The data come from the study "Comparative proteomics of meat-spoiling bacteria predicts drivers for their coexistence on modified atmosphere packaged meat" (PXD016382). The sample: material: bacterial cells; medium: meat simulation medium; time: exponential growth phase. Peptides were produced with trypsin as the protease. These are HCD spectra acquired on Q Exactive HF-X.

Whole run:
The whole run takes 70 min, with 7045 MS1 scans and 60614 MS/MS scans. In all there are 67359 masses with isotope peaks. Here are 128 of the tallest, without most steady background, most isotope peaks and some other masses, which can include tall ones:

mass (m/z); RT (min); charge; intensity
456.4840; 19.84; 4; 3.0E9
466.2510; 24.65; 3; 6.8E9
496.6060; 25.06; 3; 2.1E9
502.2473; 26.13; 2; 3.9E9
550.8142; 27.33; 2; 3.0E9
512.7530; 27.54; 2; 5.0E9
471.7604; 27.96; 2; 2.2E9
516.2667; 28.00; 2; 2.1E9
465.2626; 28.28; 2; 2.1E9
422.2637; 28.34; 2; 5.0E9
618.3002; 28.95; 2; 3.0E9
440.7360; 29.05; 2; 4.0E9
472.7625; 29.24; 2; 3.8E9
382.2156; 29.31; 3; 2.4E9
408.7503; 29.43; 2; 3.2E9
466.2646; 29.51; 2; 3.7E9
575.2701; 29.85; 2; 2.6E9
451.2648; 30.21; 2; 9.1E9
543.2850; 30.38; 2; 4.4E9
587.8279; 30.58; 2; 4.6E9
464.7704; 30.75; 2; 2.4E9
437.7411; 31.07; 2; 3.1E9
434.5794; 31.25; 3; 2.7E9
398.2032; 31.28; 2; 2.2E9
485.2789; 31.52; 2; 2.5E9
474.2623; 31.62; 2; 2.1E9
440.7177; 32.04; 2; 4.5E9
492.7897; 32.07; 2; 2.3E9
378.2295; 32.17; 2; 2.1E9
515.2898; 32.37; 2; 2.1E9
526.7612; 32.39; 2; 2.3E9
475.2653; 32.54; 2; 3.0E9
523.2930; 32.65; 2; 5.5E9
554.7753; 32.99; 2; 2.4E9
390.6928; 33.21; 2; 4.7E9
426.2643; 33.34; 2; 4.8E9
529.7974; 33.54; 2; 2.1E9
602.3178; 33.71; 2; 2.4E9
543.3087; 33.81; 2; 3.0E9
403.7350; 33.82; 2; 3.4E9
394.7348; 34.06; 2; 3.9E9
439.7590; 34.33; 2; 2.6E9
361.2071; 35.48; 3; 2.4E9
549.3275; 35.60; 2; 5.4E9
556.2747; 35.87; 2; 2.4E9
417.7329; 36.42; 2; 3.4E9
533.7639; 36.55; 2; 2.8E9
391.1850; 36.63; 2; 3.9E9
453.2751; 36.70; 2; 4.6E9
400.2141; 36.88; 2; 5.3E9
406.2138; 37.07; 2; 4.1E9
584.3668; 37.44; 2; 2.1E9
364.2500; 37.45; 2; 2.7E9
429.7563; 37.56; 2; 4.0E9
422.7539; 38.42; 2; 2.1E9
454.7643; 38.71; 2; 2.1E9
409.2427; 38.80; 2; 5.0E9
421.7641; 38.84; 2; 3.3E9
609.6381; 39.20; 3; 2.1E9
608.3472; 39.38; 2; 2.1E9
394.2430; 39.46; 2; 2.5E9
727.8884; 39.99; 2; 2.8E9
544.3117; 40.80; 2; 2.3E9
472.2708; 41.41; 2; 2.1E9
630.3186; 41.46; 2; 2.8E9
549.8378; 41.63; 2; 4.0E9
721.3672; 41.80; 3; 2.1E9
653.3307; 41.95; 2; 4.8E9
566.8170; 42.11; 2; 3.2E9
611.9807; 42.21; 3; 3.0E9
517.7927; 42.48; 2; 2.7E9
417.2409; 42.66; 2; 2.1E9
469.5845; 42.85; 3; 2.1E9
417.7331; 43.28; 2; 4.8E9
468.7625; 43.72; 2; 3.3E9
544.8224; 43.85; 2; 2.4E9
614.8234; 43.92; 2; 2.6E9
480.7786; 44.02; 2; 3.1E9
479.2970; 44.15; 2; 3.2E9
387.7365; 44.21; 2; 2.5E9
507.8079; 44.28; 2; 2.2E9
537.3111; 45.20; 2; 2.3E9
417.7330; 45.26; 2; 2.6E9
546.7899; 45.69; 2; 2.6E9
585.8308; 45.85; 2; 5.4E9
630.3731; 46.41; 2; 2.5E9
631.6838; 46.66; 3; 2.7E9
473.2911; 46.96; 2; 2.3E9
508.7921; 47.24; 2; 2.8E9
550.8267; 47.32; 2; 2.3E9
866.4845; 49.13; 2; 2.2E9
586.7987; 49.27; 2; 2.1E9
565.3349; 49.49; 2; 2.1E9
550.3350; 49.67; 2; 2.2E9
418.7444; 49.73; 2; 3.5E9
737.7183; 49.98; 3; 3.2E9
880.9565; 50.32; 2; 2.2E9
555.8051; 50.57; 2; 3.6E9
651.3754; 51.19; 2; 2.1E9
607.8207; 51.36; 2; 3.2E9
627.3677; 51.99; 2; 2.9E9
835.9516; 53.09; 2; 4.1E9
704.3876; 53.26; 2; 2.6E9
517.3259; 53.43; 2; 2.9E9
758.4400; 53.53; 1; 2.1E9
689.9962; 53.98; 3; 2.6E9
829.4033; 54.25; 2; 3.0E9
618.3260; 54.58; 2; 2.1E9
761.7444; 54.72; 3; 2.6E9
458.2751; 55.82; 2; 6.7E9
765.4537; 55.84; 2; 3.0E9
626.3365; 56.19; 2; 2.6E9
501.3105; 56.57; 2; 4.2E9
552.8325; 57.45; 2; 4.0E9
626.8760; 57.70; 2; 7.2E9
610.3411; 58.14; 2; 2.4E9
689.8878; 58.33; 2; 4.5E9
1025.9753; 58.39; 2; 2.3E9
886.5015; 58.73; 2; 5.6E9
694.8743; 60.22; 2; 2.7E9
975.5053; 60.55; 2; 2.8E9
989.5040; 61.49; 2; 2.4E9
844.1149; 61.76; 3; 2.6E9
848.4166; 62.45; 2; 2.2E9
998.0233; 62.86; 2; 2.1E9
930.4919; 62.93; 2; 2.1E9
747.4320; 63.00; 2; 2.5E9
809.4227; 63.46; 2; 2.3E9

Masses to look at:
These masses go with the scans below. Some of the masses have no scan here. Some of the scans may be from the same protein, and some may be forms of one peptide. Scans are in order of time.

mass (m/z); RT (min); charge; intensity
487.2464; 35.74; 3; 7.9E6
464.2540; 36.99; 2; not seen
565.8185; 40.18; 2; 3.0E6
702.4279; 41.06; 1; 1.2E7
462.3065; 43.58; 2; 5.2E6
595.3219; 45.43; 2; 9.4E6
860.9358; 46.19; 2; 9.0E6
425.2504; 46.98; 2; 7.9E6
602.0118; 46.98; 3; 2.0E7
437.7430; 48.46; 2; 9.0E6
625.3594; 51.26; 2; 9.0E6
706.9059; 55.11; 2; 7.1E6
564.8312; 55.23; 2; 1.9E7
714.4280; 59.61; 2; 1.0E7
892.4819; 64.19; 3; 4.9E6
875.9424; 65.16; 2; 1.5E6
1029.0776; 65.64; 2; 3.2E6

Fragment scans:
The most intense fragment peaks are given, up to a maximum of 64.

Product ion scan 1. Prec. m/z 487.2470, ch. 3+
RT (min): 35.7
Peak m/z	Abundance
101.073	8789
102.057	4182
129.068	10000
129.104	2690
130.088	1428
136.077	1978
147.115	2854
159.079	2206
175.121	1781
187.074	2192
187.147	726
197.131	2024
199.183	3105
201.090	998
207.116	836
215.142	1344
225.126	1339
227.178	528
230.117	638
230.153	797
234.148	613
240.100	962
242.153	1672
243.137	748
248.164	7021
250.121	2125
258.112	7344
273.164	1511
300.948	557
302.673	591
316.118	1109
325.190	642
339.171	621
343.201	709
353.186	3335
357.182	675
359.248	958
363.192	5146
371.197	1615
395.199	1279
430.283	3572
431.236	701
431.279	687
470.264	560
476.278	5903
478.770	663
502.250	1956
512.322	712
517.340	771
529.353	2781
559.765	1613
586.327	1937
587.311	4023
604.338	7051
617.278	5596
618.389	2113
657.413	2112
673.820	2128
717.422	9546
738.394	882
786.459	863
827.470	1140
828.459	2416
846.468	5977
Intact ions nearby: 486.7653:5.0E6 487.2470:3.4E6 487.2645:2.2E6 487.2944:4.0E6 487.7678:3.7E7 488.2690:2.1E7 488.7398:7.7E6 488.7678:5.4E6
Ions assigned: y1 = 175.121 | y4²⁺ = 273.164 | y6²⁺ = 395.199 | y8²⁺ = 502.250 | y9²⁺ = 559.765 | y10²⁺ = 617.278 | y11²⁺ = 673.820 | b2 = 227.178 | a2 = 199.183 | imm. E = 102.057
Possible peptides: {"IIDDVDEDVRDR": "probable"}
Protein: Replication restart protein PriA (priA, A0ABM9UZ25)
Probably mixed in: DAEQVAALR, charge 2, m/z 486.77; its peaks: b2 = 187.074 | b3 = 316.118 | y4 = 430.283 | y5 = 529.353 | y6 = 657.413 | y7 = 786.459

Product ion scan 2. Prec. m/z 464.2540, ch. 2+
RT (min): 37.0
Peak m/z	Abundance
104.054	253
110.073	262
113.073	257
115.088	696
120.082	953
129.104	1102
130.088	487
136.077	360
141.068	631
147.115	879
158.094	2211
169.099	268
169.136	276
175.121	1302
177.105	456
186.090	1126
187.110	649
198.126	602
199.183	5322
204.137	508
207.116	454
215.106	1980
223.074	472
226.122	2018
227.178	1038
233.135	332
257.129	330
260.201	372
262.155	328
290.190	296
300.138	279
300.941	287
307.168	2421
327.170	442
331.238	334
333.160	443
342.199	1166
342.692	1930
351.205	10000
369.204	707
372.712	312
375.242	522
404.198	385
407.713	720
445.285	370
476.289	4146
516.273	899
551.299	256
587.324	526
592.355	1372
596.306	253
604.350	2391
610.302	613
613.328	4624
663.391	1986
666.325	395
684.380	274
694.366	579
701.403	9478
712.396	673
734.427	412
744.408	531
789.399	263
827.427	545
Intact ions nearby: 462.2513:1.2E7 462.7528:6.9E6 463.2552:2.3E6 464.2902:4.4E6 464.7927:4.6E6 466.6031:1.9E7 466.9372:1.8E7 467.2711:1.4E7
Ions assigned: y1 = 175.121 | y3 = 369.204 | y4 = 516.273 | y5 = 613.328 | y5²⁺ = 307.168 | y6 = 712.396 | y7 = 827.427 | b2 = 215.106 | y1-NH3 = 158.094 | y5-NH3 = 596.306 | a2 = 187.110 | imm. H = 110.073 | imm. F = 120.082
Possible peptides: {"VDVPFGHR isolated at M+1": "confident"}
Protein: Replication restart protein PriA (priA, A0ABM9UZ25)

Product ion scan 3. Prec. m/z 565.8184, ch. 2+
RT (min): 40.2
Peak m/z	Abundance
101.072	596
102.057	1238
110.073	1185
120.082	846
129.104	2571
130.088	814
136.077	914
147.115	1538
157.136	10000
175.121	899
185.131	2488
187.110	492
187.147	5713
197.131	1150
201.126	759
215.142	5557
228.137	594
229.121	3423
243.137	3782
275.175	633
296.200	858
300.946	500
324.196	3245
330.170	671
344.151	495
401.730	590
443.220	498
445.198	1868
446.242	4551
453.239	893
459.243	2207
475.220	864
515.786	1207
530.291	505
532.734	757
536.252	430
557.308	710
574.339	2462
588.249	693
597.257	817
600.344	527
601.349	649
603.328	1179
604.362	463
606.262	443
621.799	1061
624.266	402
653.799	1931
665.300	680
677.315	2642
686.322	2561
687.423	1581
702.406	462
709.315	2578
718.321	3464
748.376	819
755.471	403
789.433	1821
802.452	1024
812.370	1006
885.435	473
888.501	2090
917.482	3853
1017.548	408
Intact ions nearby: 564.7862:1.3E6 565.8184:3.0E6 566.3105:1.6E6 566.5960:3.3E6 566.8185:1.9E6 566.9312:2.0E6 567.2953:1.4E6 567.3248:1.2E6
Ions assigned: y1 = 175.121 | y5 = 603.328 | y7 = 789.433 | y8 = 888.501 | y9 = 1017.548 | b2 = 243.137 | b3-H2O = 324.196 | a2 = 215.142 | prec-NH3²⁺ = 557.308 | imm. E = 102.057
Possible peptides: {"IEVSVNVTNR": "confident"}
Protein: Replication restart protein PriA (priA, A0ABM9UZ25)

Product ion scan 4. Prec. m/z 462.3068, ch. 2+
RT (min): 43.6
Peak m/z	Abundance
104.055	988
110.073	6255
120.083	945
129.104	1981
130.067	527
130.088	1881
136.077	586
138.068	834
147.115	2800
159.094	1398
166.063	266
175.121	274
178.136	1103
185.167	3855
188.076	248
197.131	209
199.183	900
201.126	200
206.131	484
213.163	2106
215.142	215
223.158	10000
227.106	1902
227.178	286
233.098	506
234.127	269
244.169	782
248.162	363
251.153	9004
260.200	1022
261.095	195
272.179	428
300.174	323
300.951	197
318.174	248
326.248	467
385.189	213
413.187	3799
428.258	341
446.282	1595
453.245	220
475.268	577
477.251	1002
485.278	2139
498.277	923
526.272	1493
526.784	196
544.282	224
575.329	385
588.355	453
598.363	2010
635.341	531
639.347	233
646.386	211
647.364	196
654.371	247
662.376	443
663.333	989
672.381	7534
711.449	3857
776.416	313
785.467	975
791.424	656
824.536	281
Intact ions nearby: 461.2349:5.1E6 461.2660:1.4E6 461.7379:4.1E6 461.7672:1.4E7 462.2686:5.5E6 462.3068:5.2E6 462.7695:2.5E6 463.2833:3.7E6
Ions assigned: y1 = 147.115 | y2 = 244.169 | y4 = 428.258 | y5 = 485.278 | y6 = 598.363 | y7 = 711.449 | y8 = 824.536 | b2 = 213.163 | b3 = 326.248 | y1-H2O = 129.104 | y1-NH3 = 130.088 | a2 = 185.167
Possible peptides: {"VIILGPSPK": "confident"}
Protein: Replication restart protein PriA (priA, A0ABM9UZ25)

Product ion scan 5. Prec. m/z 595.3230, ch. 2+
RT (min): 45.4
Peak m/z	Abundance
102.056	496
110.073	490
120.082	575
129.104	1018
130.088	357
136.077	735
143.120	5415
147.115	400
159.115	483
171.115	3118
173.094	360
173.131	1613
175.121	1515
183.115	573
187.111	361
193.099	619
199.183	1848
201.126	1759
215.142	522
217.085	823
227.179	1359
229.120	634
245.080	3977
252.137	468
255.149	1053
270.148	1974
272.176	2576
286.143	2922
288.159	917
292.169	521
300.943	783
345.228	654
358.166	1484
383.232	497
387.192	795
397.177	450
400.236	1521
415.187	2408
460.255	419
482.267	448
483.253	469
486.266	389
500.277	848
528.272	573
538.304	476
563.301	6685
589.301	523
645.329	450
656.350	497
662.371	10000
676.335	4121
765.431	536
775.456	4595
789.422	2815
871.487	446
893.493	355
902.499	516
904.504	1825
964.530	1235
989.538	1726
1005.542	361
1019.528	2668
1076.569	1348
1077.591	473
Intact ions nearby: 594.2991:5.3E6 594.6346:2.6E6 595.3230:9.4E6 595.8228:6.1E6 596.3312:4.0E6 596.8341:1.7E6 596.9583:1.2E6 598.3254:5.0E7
Ions assigned: y1 = 175.121 | y2 = 272.176 | y3 = 400.236 | y4 = 563.301 | y5 = 662.371 | y6 = 775.456 | y7 = 904.504 | y8 = 1019.528 | b2 = 171.115 | b3 = 286.143 | b4 = 415.187 | b5 = 528.272 | y2-NH3 = 255.149 | b4-H2O = 397.177 | a2 = 143.120 | a4 = 387.192 | a5 = 500.277 | DE-CO internal = 217.085 | LD internal = 229.120 | DE internal = 245.080 | LDE internal = 358.166 | imm. E = 102.056 | imm. Y = 136.077
Possible peptides: {"GLDEIVYQPR": "confident"}
Protein: Replication restart protein PriA (priA, A0ABM9UZ25)
Probably mixed in: ISSLLSEDVAR, charge 2, m/z 595.33; its peaks: b2 = 201.126 | b3 = 288.159 | y3 = 345.228 | y4 = 460.255 | y5 = 589.301 | y6 = 676.335 | y7 = 789.422 | y9 = 989.538 | y10 = 1076.569

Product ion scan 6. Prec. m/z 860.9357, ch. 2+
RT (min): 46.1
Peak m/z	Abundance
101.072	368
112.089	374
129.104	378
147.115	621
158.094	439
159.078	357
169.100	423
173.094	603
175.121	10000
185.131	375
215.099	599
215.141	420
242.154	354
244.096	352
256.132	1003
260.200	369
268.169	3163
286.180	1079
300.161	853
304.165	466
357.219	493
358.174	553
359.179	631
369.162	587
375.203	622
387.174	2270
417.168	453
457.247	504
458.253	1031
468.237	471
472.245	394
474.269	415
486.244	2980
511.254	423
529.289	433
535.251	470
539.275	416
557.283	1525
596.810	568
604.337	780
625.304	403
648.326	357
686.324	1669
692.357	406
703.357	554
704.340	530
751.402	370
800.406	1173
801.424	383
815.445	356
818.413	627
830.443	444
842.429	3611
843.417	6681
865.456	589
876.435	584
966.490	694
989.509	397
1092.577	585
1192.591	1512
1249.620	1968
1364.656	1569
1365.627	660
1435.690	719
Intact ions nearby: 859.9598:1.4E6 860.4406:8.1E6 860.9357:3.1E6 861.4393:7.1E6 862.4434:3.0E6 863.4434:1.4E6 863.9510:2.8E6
Ions assigned: y1 = 147.115 | y2 = 260.200 | y5 = 604.337 | y6 = 751.402 | y7 = 865.456 | y8 = 966.490 | y10 = 1192.591 | y10²⁺ = 596.810 | y11 = 1249.620 | y12 = 1364.656 | y13 = 1435.690 | b2 = 173.094 | b3 = 286.180 | b4 = 357.219 | b5 = 472.245 | y1-H2O = 129.104 | y9-H2O²⁺ = 539.275 | b3-H2O = 268.169 | b6-H2O = 511.254 | ADG internal = 244.096 | LAD internal = 300.161 | imm. Q = 101.072
Possible peptides: {"ATLADGPETNFSEQLK": "confident"}
Protein: Replication restart protein PriA (priA, A0ABM9UZ25)

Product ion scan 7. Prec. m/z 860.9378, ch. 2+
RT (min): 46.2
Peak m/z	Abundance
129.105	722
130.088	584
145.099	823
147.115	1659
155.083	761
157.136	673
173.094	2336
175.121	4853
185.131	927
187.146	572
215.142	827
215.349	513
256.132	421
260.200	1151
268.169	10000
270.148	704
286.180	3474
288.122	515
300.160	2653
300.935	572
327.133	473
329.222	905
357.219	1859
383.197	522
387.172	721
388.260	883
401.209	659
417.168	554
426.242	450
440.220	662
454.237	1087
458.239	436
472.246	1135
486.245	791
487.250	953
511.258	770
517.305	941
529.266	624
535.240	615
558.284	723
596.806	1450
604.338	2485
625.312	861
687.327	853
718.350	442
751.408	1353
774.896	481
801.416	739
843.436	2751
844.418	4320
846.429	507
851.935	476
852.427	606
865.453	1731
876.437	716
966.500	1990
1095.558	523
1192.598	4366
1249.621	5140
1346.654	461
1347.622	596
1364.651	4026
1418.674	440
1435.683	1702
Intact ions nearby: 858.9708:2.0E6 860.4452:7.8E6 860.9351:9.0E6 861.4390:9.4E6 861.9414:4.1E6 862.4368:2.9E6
Same precursor as scan 6 and at about the same time. Recurring here: that scan's y6, y7, y8, y10, y10²⁺, y11, y12 and y13.
Ions assigned: y1 = 147.115 | y2 = 260.200 | y3 = 388.260 | y4 = 517.305 | y5 = 604.338 | y6 = 751.408 | y7 = 865.453 | y8 = 966.500 | y10 = 1192.598 | y10²⁺ = 596.806 | y11 = 1249.621 | y11²⁺ = 625.312 | y12 = 1364.651 | y13 = 1435.683 | y13²⁺ = 718.350 | y14²⁺ = 774.896 | b2 = 173.094 | b3 = 286.180 | b4 = 357.219 | b5 = 472.246 | b6 = 529.266 | y1-H2O = 129.105 | y1-NH3 = 130.088 | y12-NH3 = 1347.622 | y13-NH3 = 1418.674 | b2-H2O = 155.083 | b3-H2O = 268.169 | b5-H2O = 454.237 | b6-H2O = 511.258 | a2 = 145.099 | a4 = 329.222 | prec-H2O²⁺ = 851.935 | prec-NH3²⁺ = 852.427 | LA-CO internal = 157.136 | LA internal = 185.131 | TL-CO internal = 187.146 | TL internal = 215.142 | LAD internal = 300.160 | TLAD internal = 401.209
Possible peptides: {"ATLADGPETNFSEQLK": "confident"}
Protein: Replication restart protein PriA (priA, A0ABM9UZ25)

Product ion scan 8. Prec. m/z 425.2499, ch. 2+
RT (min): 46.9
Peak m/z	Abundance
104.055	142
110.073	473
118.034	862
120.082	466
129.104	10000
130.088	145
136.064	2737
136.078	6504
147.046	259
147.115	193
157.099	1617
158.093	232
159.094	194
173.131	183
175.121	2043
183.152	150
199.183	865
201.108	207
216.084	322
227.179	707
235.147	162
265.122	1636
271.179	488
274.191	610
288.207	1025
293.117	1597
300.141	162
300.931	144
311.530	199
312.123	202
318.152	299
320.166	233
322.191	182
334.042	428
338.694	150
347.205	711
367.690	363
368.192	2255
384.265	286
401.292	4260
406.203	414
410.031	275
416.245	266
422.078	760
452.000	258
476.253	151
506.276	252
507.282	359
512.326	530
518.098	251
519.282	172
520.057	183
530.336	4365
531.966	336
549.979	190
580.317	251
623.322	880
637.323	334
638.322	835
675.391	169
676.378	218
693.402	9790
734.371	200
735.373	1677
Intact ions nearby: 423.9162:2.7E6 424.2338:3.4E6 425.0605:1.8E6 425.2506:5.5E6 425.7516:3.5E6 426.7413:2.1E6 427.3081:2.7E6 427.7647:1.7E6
Ions assigned: y1 = 175.121 | y2 = 288.207 | y3 = 401.292 | y4 = 530.336 | y5 = 693.402 | y5²⁺ = 347.205 | b2 = 157.099 | b3 = 320.166 | y1-NH3 = 158.093 | y2-NH3 = 271.179 | y3-NH3 = 384.265 | y4-H2O = 512.326 | y5-H2O = 675.391 | y5-NH3 = 676.378 | y5-NH3²⁺ = 338.694 | a2 = 129.104 | prec-H2O²⁺ = 416.245 | LL-CO internal = 199.183 | LL internal = 227.179 | YE-CO internal = 265.122 | YE internal = 293.117 | YEL internal = 406.203 | imm. Y = 136.078
Possible peptides: {"GVYELLR": "confident"}
Protein: Replication restart protein PriA (priA, A0ABM9UZ25)

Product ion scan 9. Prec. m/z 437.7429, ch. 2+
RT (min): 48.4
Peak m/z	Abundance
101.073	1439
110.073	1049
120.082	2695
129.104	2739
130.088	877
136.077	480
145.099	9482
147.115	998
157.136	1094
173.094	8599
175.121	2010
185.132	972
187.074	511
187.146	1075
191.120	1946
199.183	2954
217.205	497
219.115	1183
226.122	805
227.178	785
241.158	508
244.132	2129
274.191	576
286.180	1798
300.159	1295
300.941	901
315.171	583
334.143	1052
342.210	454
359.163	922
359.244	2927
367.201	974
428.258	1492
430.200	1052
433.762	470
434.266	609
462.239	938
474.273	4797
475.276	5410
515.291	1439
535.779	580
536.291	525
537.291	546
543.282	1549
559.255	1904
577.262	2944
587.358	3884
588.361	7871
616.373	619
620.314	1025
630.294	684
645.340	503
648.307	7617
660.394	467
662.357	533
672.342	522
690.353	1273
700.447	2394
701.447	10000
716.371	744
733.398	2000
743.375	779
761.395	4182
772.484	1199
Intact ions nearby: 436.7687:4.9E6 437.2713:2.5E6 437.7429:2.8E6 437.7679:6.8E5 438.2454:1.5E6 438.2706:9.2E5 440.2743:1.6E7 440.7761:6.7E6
Ions assigned: y1 = 147.115 | b3 = 300.159 | y1-H2O = 129.104 | y1-NH3 = 130.088 | y4-NH3²⁺ = 244.132 | y6-NH3²⁺ = 315.171
Possible peptides: {"DLAAIM(+15.99)PK": "possible", "IIGEWEK": "unlikely"}
Another sequence also explains some of the peaks.
Protein: DUF2334 domain-containing protein (RAK27_11125, A0AAW9K739, Carnobacterium maltaromaticum), if the peptide is right

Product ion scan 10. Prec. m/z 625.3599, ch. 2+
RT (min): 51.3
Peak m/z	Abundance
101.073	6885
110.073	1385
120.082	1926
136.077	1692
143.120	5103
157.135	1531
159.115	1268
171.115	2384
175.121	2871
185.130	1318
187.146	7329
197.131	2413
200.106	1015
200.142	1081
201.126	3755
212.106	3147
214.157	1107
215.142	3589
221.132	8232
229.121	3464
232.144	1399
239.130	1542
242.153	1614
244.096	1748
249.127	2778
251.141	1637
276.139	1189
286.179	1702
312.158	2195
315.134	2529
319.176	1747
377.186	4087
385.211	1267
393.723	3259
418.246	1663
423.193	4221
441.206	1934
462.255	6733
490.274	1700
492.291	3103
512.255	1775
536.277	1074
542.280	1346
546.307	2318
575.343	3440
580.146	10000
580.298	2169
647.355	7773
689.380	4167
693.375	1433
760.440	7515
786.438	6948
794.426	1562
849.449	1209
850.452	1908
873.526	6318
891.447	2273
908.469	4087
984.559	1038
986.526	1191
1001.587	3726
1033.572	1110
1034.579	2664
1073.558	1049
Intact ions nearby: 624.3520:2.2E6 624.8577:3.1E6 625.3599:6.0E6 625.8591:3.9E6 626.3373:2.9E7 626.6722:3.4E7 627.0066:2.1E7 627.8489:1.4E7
Ions assigned: y1 = 175.121 | y2 = 232.144 | y3 = 319.176 | y4 = 418.246 | y5 = 546.307 | y6 = 647.355 | y7 = 760.440 | y8 = 873.526 | y9 = 1001.587 | b2 = 249.127 | b3 = 377.186 | b4 = 490.274 | y9-NH3 = 984.559 | y9-H2O²⁺ = 492.291 | a2 = 221.132 | imm. Q = 101.073 | imm. F = 120.082
Possible peptides: {"TFQLLTQVSGR": "confident"}
Protein: Replication restart protein PriA (priA, A0ABM9UZ25)

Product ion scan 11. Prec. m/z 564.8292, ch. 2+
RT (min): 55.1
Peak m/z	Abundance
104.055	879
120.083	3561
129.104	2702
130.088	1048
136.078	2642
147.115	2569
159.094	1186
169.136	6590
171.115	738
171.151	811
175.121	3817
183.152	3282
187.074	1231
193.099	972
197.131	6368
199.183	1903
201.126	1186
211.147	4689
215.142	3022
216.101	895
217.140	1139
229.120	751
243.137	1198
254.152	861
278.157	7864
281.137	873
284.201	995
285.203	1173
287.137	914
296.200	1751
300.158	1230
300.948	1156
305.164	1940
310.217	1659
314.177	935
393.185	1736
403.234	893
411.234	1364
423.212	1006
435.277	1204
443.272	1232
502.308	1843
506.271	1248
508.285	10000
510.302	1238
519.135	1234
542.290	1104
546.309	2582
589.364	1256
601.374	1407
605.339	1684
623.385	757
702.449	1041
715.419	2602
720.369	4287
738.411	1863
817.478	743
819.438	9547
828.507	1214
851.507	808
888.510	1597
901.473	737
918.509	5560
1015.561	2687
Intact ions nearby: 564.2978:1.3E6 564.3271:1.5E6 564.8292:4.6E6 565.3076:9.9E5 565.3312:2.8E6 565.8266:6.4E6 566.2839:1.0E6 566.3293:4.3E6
Ions assigned: y1 = 147.115 | y2 = 278.157 | y3 = 393.185 | y4 = 506.271 | y5 = 605.339 | y6 = 720.369 | y7 = 819.438 | y8 = 918.509 | y9 = 1015.561 | y9²⁺ = 508.285 | b2 = 211.147 | b3 = 310.217 | b6 = 623.385 | b8 = 851.507 | y1-H2O = 129.104 | y1-NH3 = 130.088 | a2 = 183.152 | PV-CO internal = 169.136 | PV internal = 197.131 | ID-CO internal = 201.126 | ID internal = 229.120 | PVV internal = 296.200 | VVD internal = 314.177 | PVVDV internal = 510.302 | imm. M = 104.055
Possible peptides: {"LPVVDVIDMK": "confident"}
Protein: Replication restart protein PriA (priA, A0ABM9UZ25)
Probably mixed in: EGLLNVVIDR, charge 2, m/z 564.33; its peaks: y1 = 175.121 | b2 = 187.074 | b3 = 300.158 | y3 = 403.234 | y4 = 502.308 | y5 = 601.374 | y6 = 715.419 | y7 = 828.507

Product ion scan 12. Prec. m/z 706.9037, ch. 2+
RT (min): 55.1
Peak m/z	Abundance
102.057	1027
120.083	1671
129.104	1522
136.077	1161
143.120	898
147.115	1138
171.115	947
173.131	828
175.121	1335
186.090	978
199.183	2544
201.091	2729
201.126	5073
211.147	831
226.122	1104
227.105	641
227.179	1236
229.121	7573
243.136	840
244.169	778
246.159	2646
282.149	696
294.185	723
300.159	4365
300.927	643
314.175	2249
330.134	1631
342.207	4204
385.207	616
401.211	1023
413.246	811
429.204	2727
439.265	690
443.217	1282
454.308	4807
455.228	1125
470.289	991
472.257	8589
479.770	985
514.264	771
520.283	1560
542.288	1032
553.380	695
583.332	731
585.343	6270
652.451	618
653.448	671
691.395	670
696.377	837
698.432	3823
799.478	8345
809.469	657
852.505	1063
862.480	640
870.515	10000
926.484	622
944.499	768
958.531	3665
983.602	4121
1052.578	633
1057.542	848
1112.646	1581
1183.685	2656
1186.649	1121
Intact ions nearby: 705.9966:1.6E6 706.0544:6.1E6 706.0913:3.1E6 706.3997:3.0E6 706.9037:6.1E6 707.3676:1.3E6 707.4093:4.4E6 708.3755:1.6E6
Ions assigned: y1 = 175.121 | y2 = 246.159 | y4 = 472.257 | y5 = 585.343 | y6 = 698.432 | y7 = 799.478 | y8 = 870.515 | y9 = 983.602 | y10 = 1112.646 | y11 = 1183.685 | b2 = 229.121 | b3 = 300.159 | b4 = 429.204 | b5 = 542.288 | y4-NH3 = 455.228 | y8-H2O = 852.505 | b3-H2O = 282.149 | a2 = 201.126 | a4 = 401.211 | LL-CO internal = 199.183 | EA internal = 201.091 | LP internal = 211.147 | PE internal = 227.105 | LL internal = 227.179 | EL internal = 243.136 | AEL internal = 314.175 | EAE internal = 330.134 | EAEL internal = 443.217 | imm. E = 102.057
Possible peptides: {"VEAELATLLPEAR isolated at M+1": "confident"}
Protein: Replication restart protein PriA (priA, A0ABM9UZ25)

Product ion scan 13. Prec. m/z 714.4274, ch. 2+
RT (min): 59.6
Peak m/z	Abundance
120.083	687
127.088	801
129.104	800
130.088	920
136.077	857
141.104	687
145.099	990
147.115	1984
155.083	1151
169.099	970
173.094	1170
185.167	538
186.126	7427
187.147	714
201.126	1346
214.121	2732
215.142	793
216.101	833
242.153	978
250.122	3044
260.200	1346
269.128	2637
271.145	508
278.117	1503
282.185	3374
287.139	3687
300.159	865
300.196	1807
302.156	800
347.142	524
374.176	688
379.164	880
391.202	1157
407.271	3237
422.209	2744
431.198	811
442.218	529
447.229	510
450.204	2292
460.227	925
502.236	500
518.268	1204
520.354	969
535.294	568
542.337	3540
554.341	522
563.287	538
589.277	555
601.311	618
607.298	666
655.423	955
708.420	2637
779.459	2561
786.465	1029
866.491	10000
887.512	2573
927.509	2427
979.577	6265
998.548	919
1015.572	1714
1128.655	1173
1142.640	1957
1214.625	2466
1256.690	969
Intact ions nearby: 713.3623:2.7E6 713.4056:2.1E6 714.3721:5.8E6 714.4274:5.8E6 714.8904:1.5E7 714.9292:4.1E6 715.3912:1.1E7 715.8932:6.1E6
Ions assigned: y1 = 147.115 | y2 = 260.200 | y5 = 542.337 | y6 = 655.423 | y7 = 786.465 | y8 = 887.512 | y9 = 1015.572 | y10 = 1128.655 | b2 = 201.126 | b3 = 300.196 | y1-H2O = 129.104 | y1-NH3 = 130.088 | y9-NH3 = 998.548 | b3-H2O = 282.185
Possible peptides: {"ISVLQTMLPNALK": "confident"}
Protein: Replication restart protein PriA (priA, A0ABM9UZ25)
Probably mixed in: ATNYLSAGMIFLK, charge 2, m/z 714.89; its peaks: b2 = 173.094 | b3 = 287.139 | y3 = 407.271 | b4 = 450.204 | y4 = 520.354 | b5 = 563.287 | y6 = 708.420 | y7 = 779.459 | y8 = 866.491 | y9 = 979.577 | y10 = 1142.640 | y11 = 1256.690

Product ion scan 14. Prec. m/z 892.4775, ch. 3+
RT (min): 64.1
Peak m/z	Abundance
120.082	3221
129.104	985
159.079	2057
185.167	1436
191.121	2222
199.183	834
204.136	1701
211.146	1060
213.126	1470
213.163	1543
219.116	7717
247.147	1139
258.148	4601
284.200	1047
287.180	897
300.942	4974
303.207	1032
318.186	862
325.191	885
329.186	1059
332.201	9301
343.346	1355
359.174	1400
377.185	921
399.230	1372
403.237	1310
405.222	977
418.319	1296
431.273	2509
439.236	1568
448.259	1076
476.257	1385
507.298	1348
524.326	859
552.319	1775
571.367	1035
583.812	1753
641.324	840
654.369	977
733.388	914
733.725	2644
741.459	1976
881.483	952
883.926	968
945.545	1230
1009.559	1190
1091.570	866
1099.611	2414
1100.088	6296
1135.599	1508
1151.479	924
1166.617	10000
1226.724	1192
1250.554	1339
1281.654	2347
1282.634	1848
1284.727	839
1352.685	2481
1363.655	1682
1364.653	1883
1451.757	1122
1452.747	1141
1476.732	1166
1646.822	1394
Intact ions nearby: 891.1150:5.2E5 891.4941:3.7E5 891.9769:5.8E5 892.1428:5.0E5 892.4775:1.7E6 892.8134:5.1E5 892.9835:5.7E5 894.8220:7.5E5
Ions assigned: y5 = 641.324 | y9 = 1151.479 | y10 = 1250.554 | y11 = 1363.655 | y12 = 1476.732 | y14 = 1646.822 | y19²⁺ = 1100.088 | y20²⁺ = 1135.599 | b2 = 159.079 | b3 = 258.148 | b4 = 405.222 | b5 = 476.257 | y1-H2O = 129.104 | y19-NH3²⁺ = 1091.570 | a5 = 448.259 | imm. F = 120.082 | y11+i = 1364.653
Possible peptides: {"SAVFAPLDNIGLIIVDEEHETTYK isolated at M+1": "possible", "SAVFAPLN(+0.98)NIGLIIVDEEHETTYK isolated at M+1": "unlikely", "SAVFAPLNN(+0.98)IGLIIVDEEHETTYK isolated at M+1": "unlikely", "SAVFAPLNNIGLIIVDEEHETTYK isolated at M+2": "unlikely"}

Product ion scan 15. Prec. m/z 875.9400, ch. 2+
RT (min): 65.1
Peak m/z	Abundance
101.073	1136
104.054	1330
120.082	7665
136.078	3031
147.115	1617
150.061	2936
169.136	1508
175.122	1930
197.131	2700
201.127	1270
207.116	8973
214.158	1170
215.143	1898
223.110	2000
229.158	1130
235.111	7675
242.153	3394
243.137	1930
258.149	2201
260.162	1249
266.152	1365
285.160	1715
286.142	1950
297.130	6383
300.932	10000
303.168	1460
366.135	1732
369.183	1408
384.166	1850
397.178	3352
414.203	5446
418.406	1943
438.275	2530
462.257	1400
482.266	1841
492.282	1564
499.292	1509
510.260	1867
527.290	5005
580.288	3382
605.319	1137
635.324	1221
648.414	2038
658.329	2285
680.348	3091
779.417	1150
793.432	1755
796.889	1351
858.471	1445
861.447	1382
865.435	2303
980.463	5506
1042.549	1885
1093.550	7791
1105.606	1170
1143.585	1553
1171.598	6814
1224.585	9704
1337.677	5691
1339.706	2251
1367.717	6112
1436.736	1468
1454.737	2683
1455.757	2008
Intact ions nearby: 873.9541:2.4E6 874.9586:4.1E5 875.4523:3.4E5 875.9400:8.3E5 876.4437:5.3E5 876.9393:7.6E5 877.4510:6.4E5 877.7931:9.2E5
Ions assigned: y1 = 150.061 | y2 = 297.130 | y3 = 384.166 | y5 = 580.288 | y7 = 865.435 | y8 = 980.463 | y9 = 1093.550 | y10 = 1224.585 | y11 = 1337.677 | b3 = 286.142 | b4 = 414.203 | b5 = 527.290 | b6 = 658.329 | b9 = 1042.549 | b10 = 1171.598 | b12 = 1367.717 | b4-NH3 = 397.178 | b5-NH3 = 510.260 | b13-H2O = 1436.736 | a3 = 258.149 | a5 = 499.292 | PV-CO internal = 169.136 | PV internal = 197.131 | SF-CO internal = 207.116 | LQ-CO internal = 214.158 | SF internal = 235.111 | LQ internal = 242.153 | imm. Q = 101.073 | imm. M = 104.054 | imm. F = 120.082
Possible peptides: {"N(+0.98)GLQLMIDREPVSFM": "confident"}
Protein: Replication restart protein PriA (priA, A0ABM9UZ25)

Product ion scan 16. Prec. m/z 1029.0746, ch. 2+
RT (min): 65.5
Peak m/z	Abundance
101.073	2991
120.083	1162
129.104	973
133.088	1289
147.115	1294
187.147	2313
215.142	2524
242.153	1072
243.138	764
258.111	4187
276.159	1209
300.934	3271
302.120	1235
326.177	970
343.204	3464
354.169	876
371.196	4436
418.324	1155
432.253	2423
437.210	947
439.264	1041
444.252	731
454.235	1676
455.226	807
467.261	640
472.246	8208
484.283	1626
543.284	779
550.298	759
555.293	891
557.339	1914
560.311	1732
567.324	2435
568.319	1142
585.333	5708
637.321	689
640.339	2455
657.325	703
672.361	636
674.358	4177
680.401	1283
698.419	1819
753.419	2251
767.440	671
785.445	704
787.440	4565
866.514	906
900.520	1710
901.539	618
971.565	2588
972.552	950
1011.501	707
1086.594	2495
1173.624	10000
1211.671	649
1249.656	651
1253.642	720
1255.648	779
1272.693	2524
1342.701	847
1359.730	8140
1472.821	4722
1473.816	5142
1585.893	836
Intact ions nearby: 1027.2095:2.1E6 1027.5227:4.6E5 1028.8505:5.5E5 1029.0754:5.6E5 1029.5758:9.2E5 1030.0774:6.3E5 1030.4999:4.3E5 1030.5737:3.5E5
Ions assigned: y1 = 147.115 | y2 = 276.159 | y4 = 432.253 | y5 = 560.311 | y6 = 674.358 | y7 = 787.440 | y8 = 900.520 | y9 = 971.565 | y10 = 1086.594 | y11 = 1173.624 | y12 = 1272.693 | y13 = 1359.730 | y14 = 1472.821 | y15 = 1585.893 | b2 = 215.142 | b3 = 343.204 | b4 = 472.246 | b5 = 585.333 | b6 = 698.419 | b7 = 785.445 | y1-H2O = 129.104 | y5-NH3 = 543.284 | y6-NH3 = 657.325 | y13-NH3 = 1342.701 | b3-NH3 = 326.177 | b4-H2O = 454.235 | b4-NH3 = 455.226 | b5-H2O = 567.324 | b6-H2O = 680.401 | b7-H2O = 767.440 | b8-H2O = 866.514 | a2 = 187.147 | a4 = 444.252 | a5 = 557.339 | LQ internal = 242.153 | EI internal = 243.138 | QE internal = 258.111 | LQE internal = 371.196 | LQEI internal = 484.283 | imm. Q = 101.073 | y14+i = 1473.816
Possible peptides: {"TLQEIISVSDAILNQGVEK": "confident"}
Protein: Replication restart protein PriA (priA, A0ABM9UZ25)

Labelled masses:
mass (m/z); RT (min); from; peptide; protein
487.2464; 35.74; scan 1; IIDDVDEDVRDR; priA
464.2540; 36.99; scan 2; VDVPFGHR isolated at M+1; priA
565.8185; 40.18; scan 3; IEVSVNVTNR; priA
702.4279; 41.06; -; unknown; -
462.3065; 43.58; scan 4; VIILGPSPK; priA
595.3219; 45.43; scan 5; GLDEIVYQPR; priA
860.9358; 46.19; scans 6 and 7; ATLADGPETNFSEQLK; priA
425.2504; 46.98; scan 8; GVYELLR; priA
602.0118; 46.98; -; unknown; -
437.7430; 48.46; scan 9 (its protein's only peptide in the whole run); DLAAIM(+15.99)PK (only a guess); DUF2334 domain-containing protein (A0AAW9K739), if the peptide is right (rests on one peptide)
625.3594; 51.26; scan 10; TFQLLTQVSGR; priA
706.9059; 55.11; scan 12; VEAELATLLPEAR isolated at M+1; priA
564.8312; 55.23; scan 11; LPVVDVIDMK; priA
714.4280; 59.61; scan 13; ISVLQTMLPNALK; priA
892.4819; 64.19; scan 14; SAVFAPLDNIGLIIVDEEHETTYK isolated at M+1 (only a guess); -
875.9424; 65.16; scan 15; N(+0.98)GLQLMIDREPVSFM; priA
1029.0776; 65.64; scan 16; TLQEIISVSDAILNQGVEK; priA

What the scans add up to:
- Scans 1, 2, 3, 4, 5, 6, 7, 8, 10, 11, 12, 13, 15 and 16: 13 peptides of Replication restart protein PriA (priA, A0ABM9UZ25). These scans cover residues 40-47, 100-112, 121-132, 136-145, 164-173, 224-242, 443-449, 459-484, 570-582, 650-660, 744-752 and 791-805 of its 805 residues.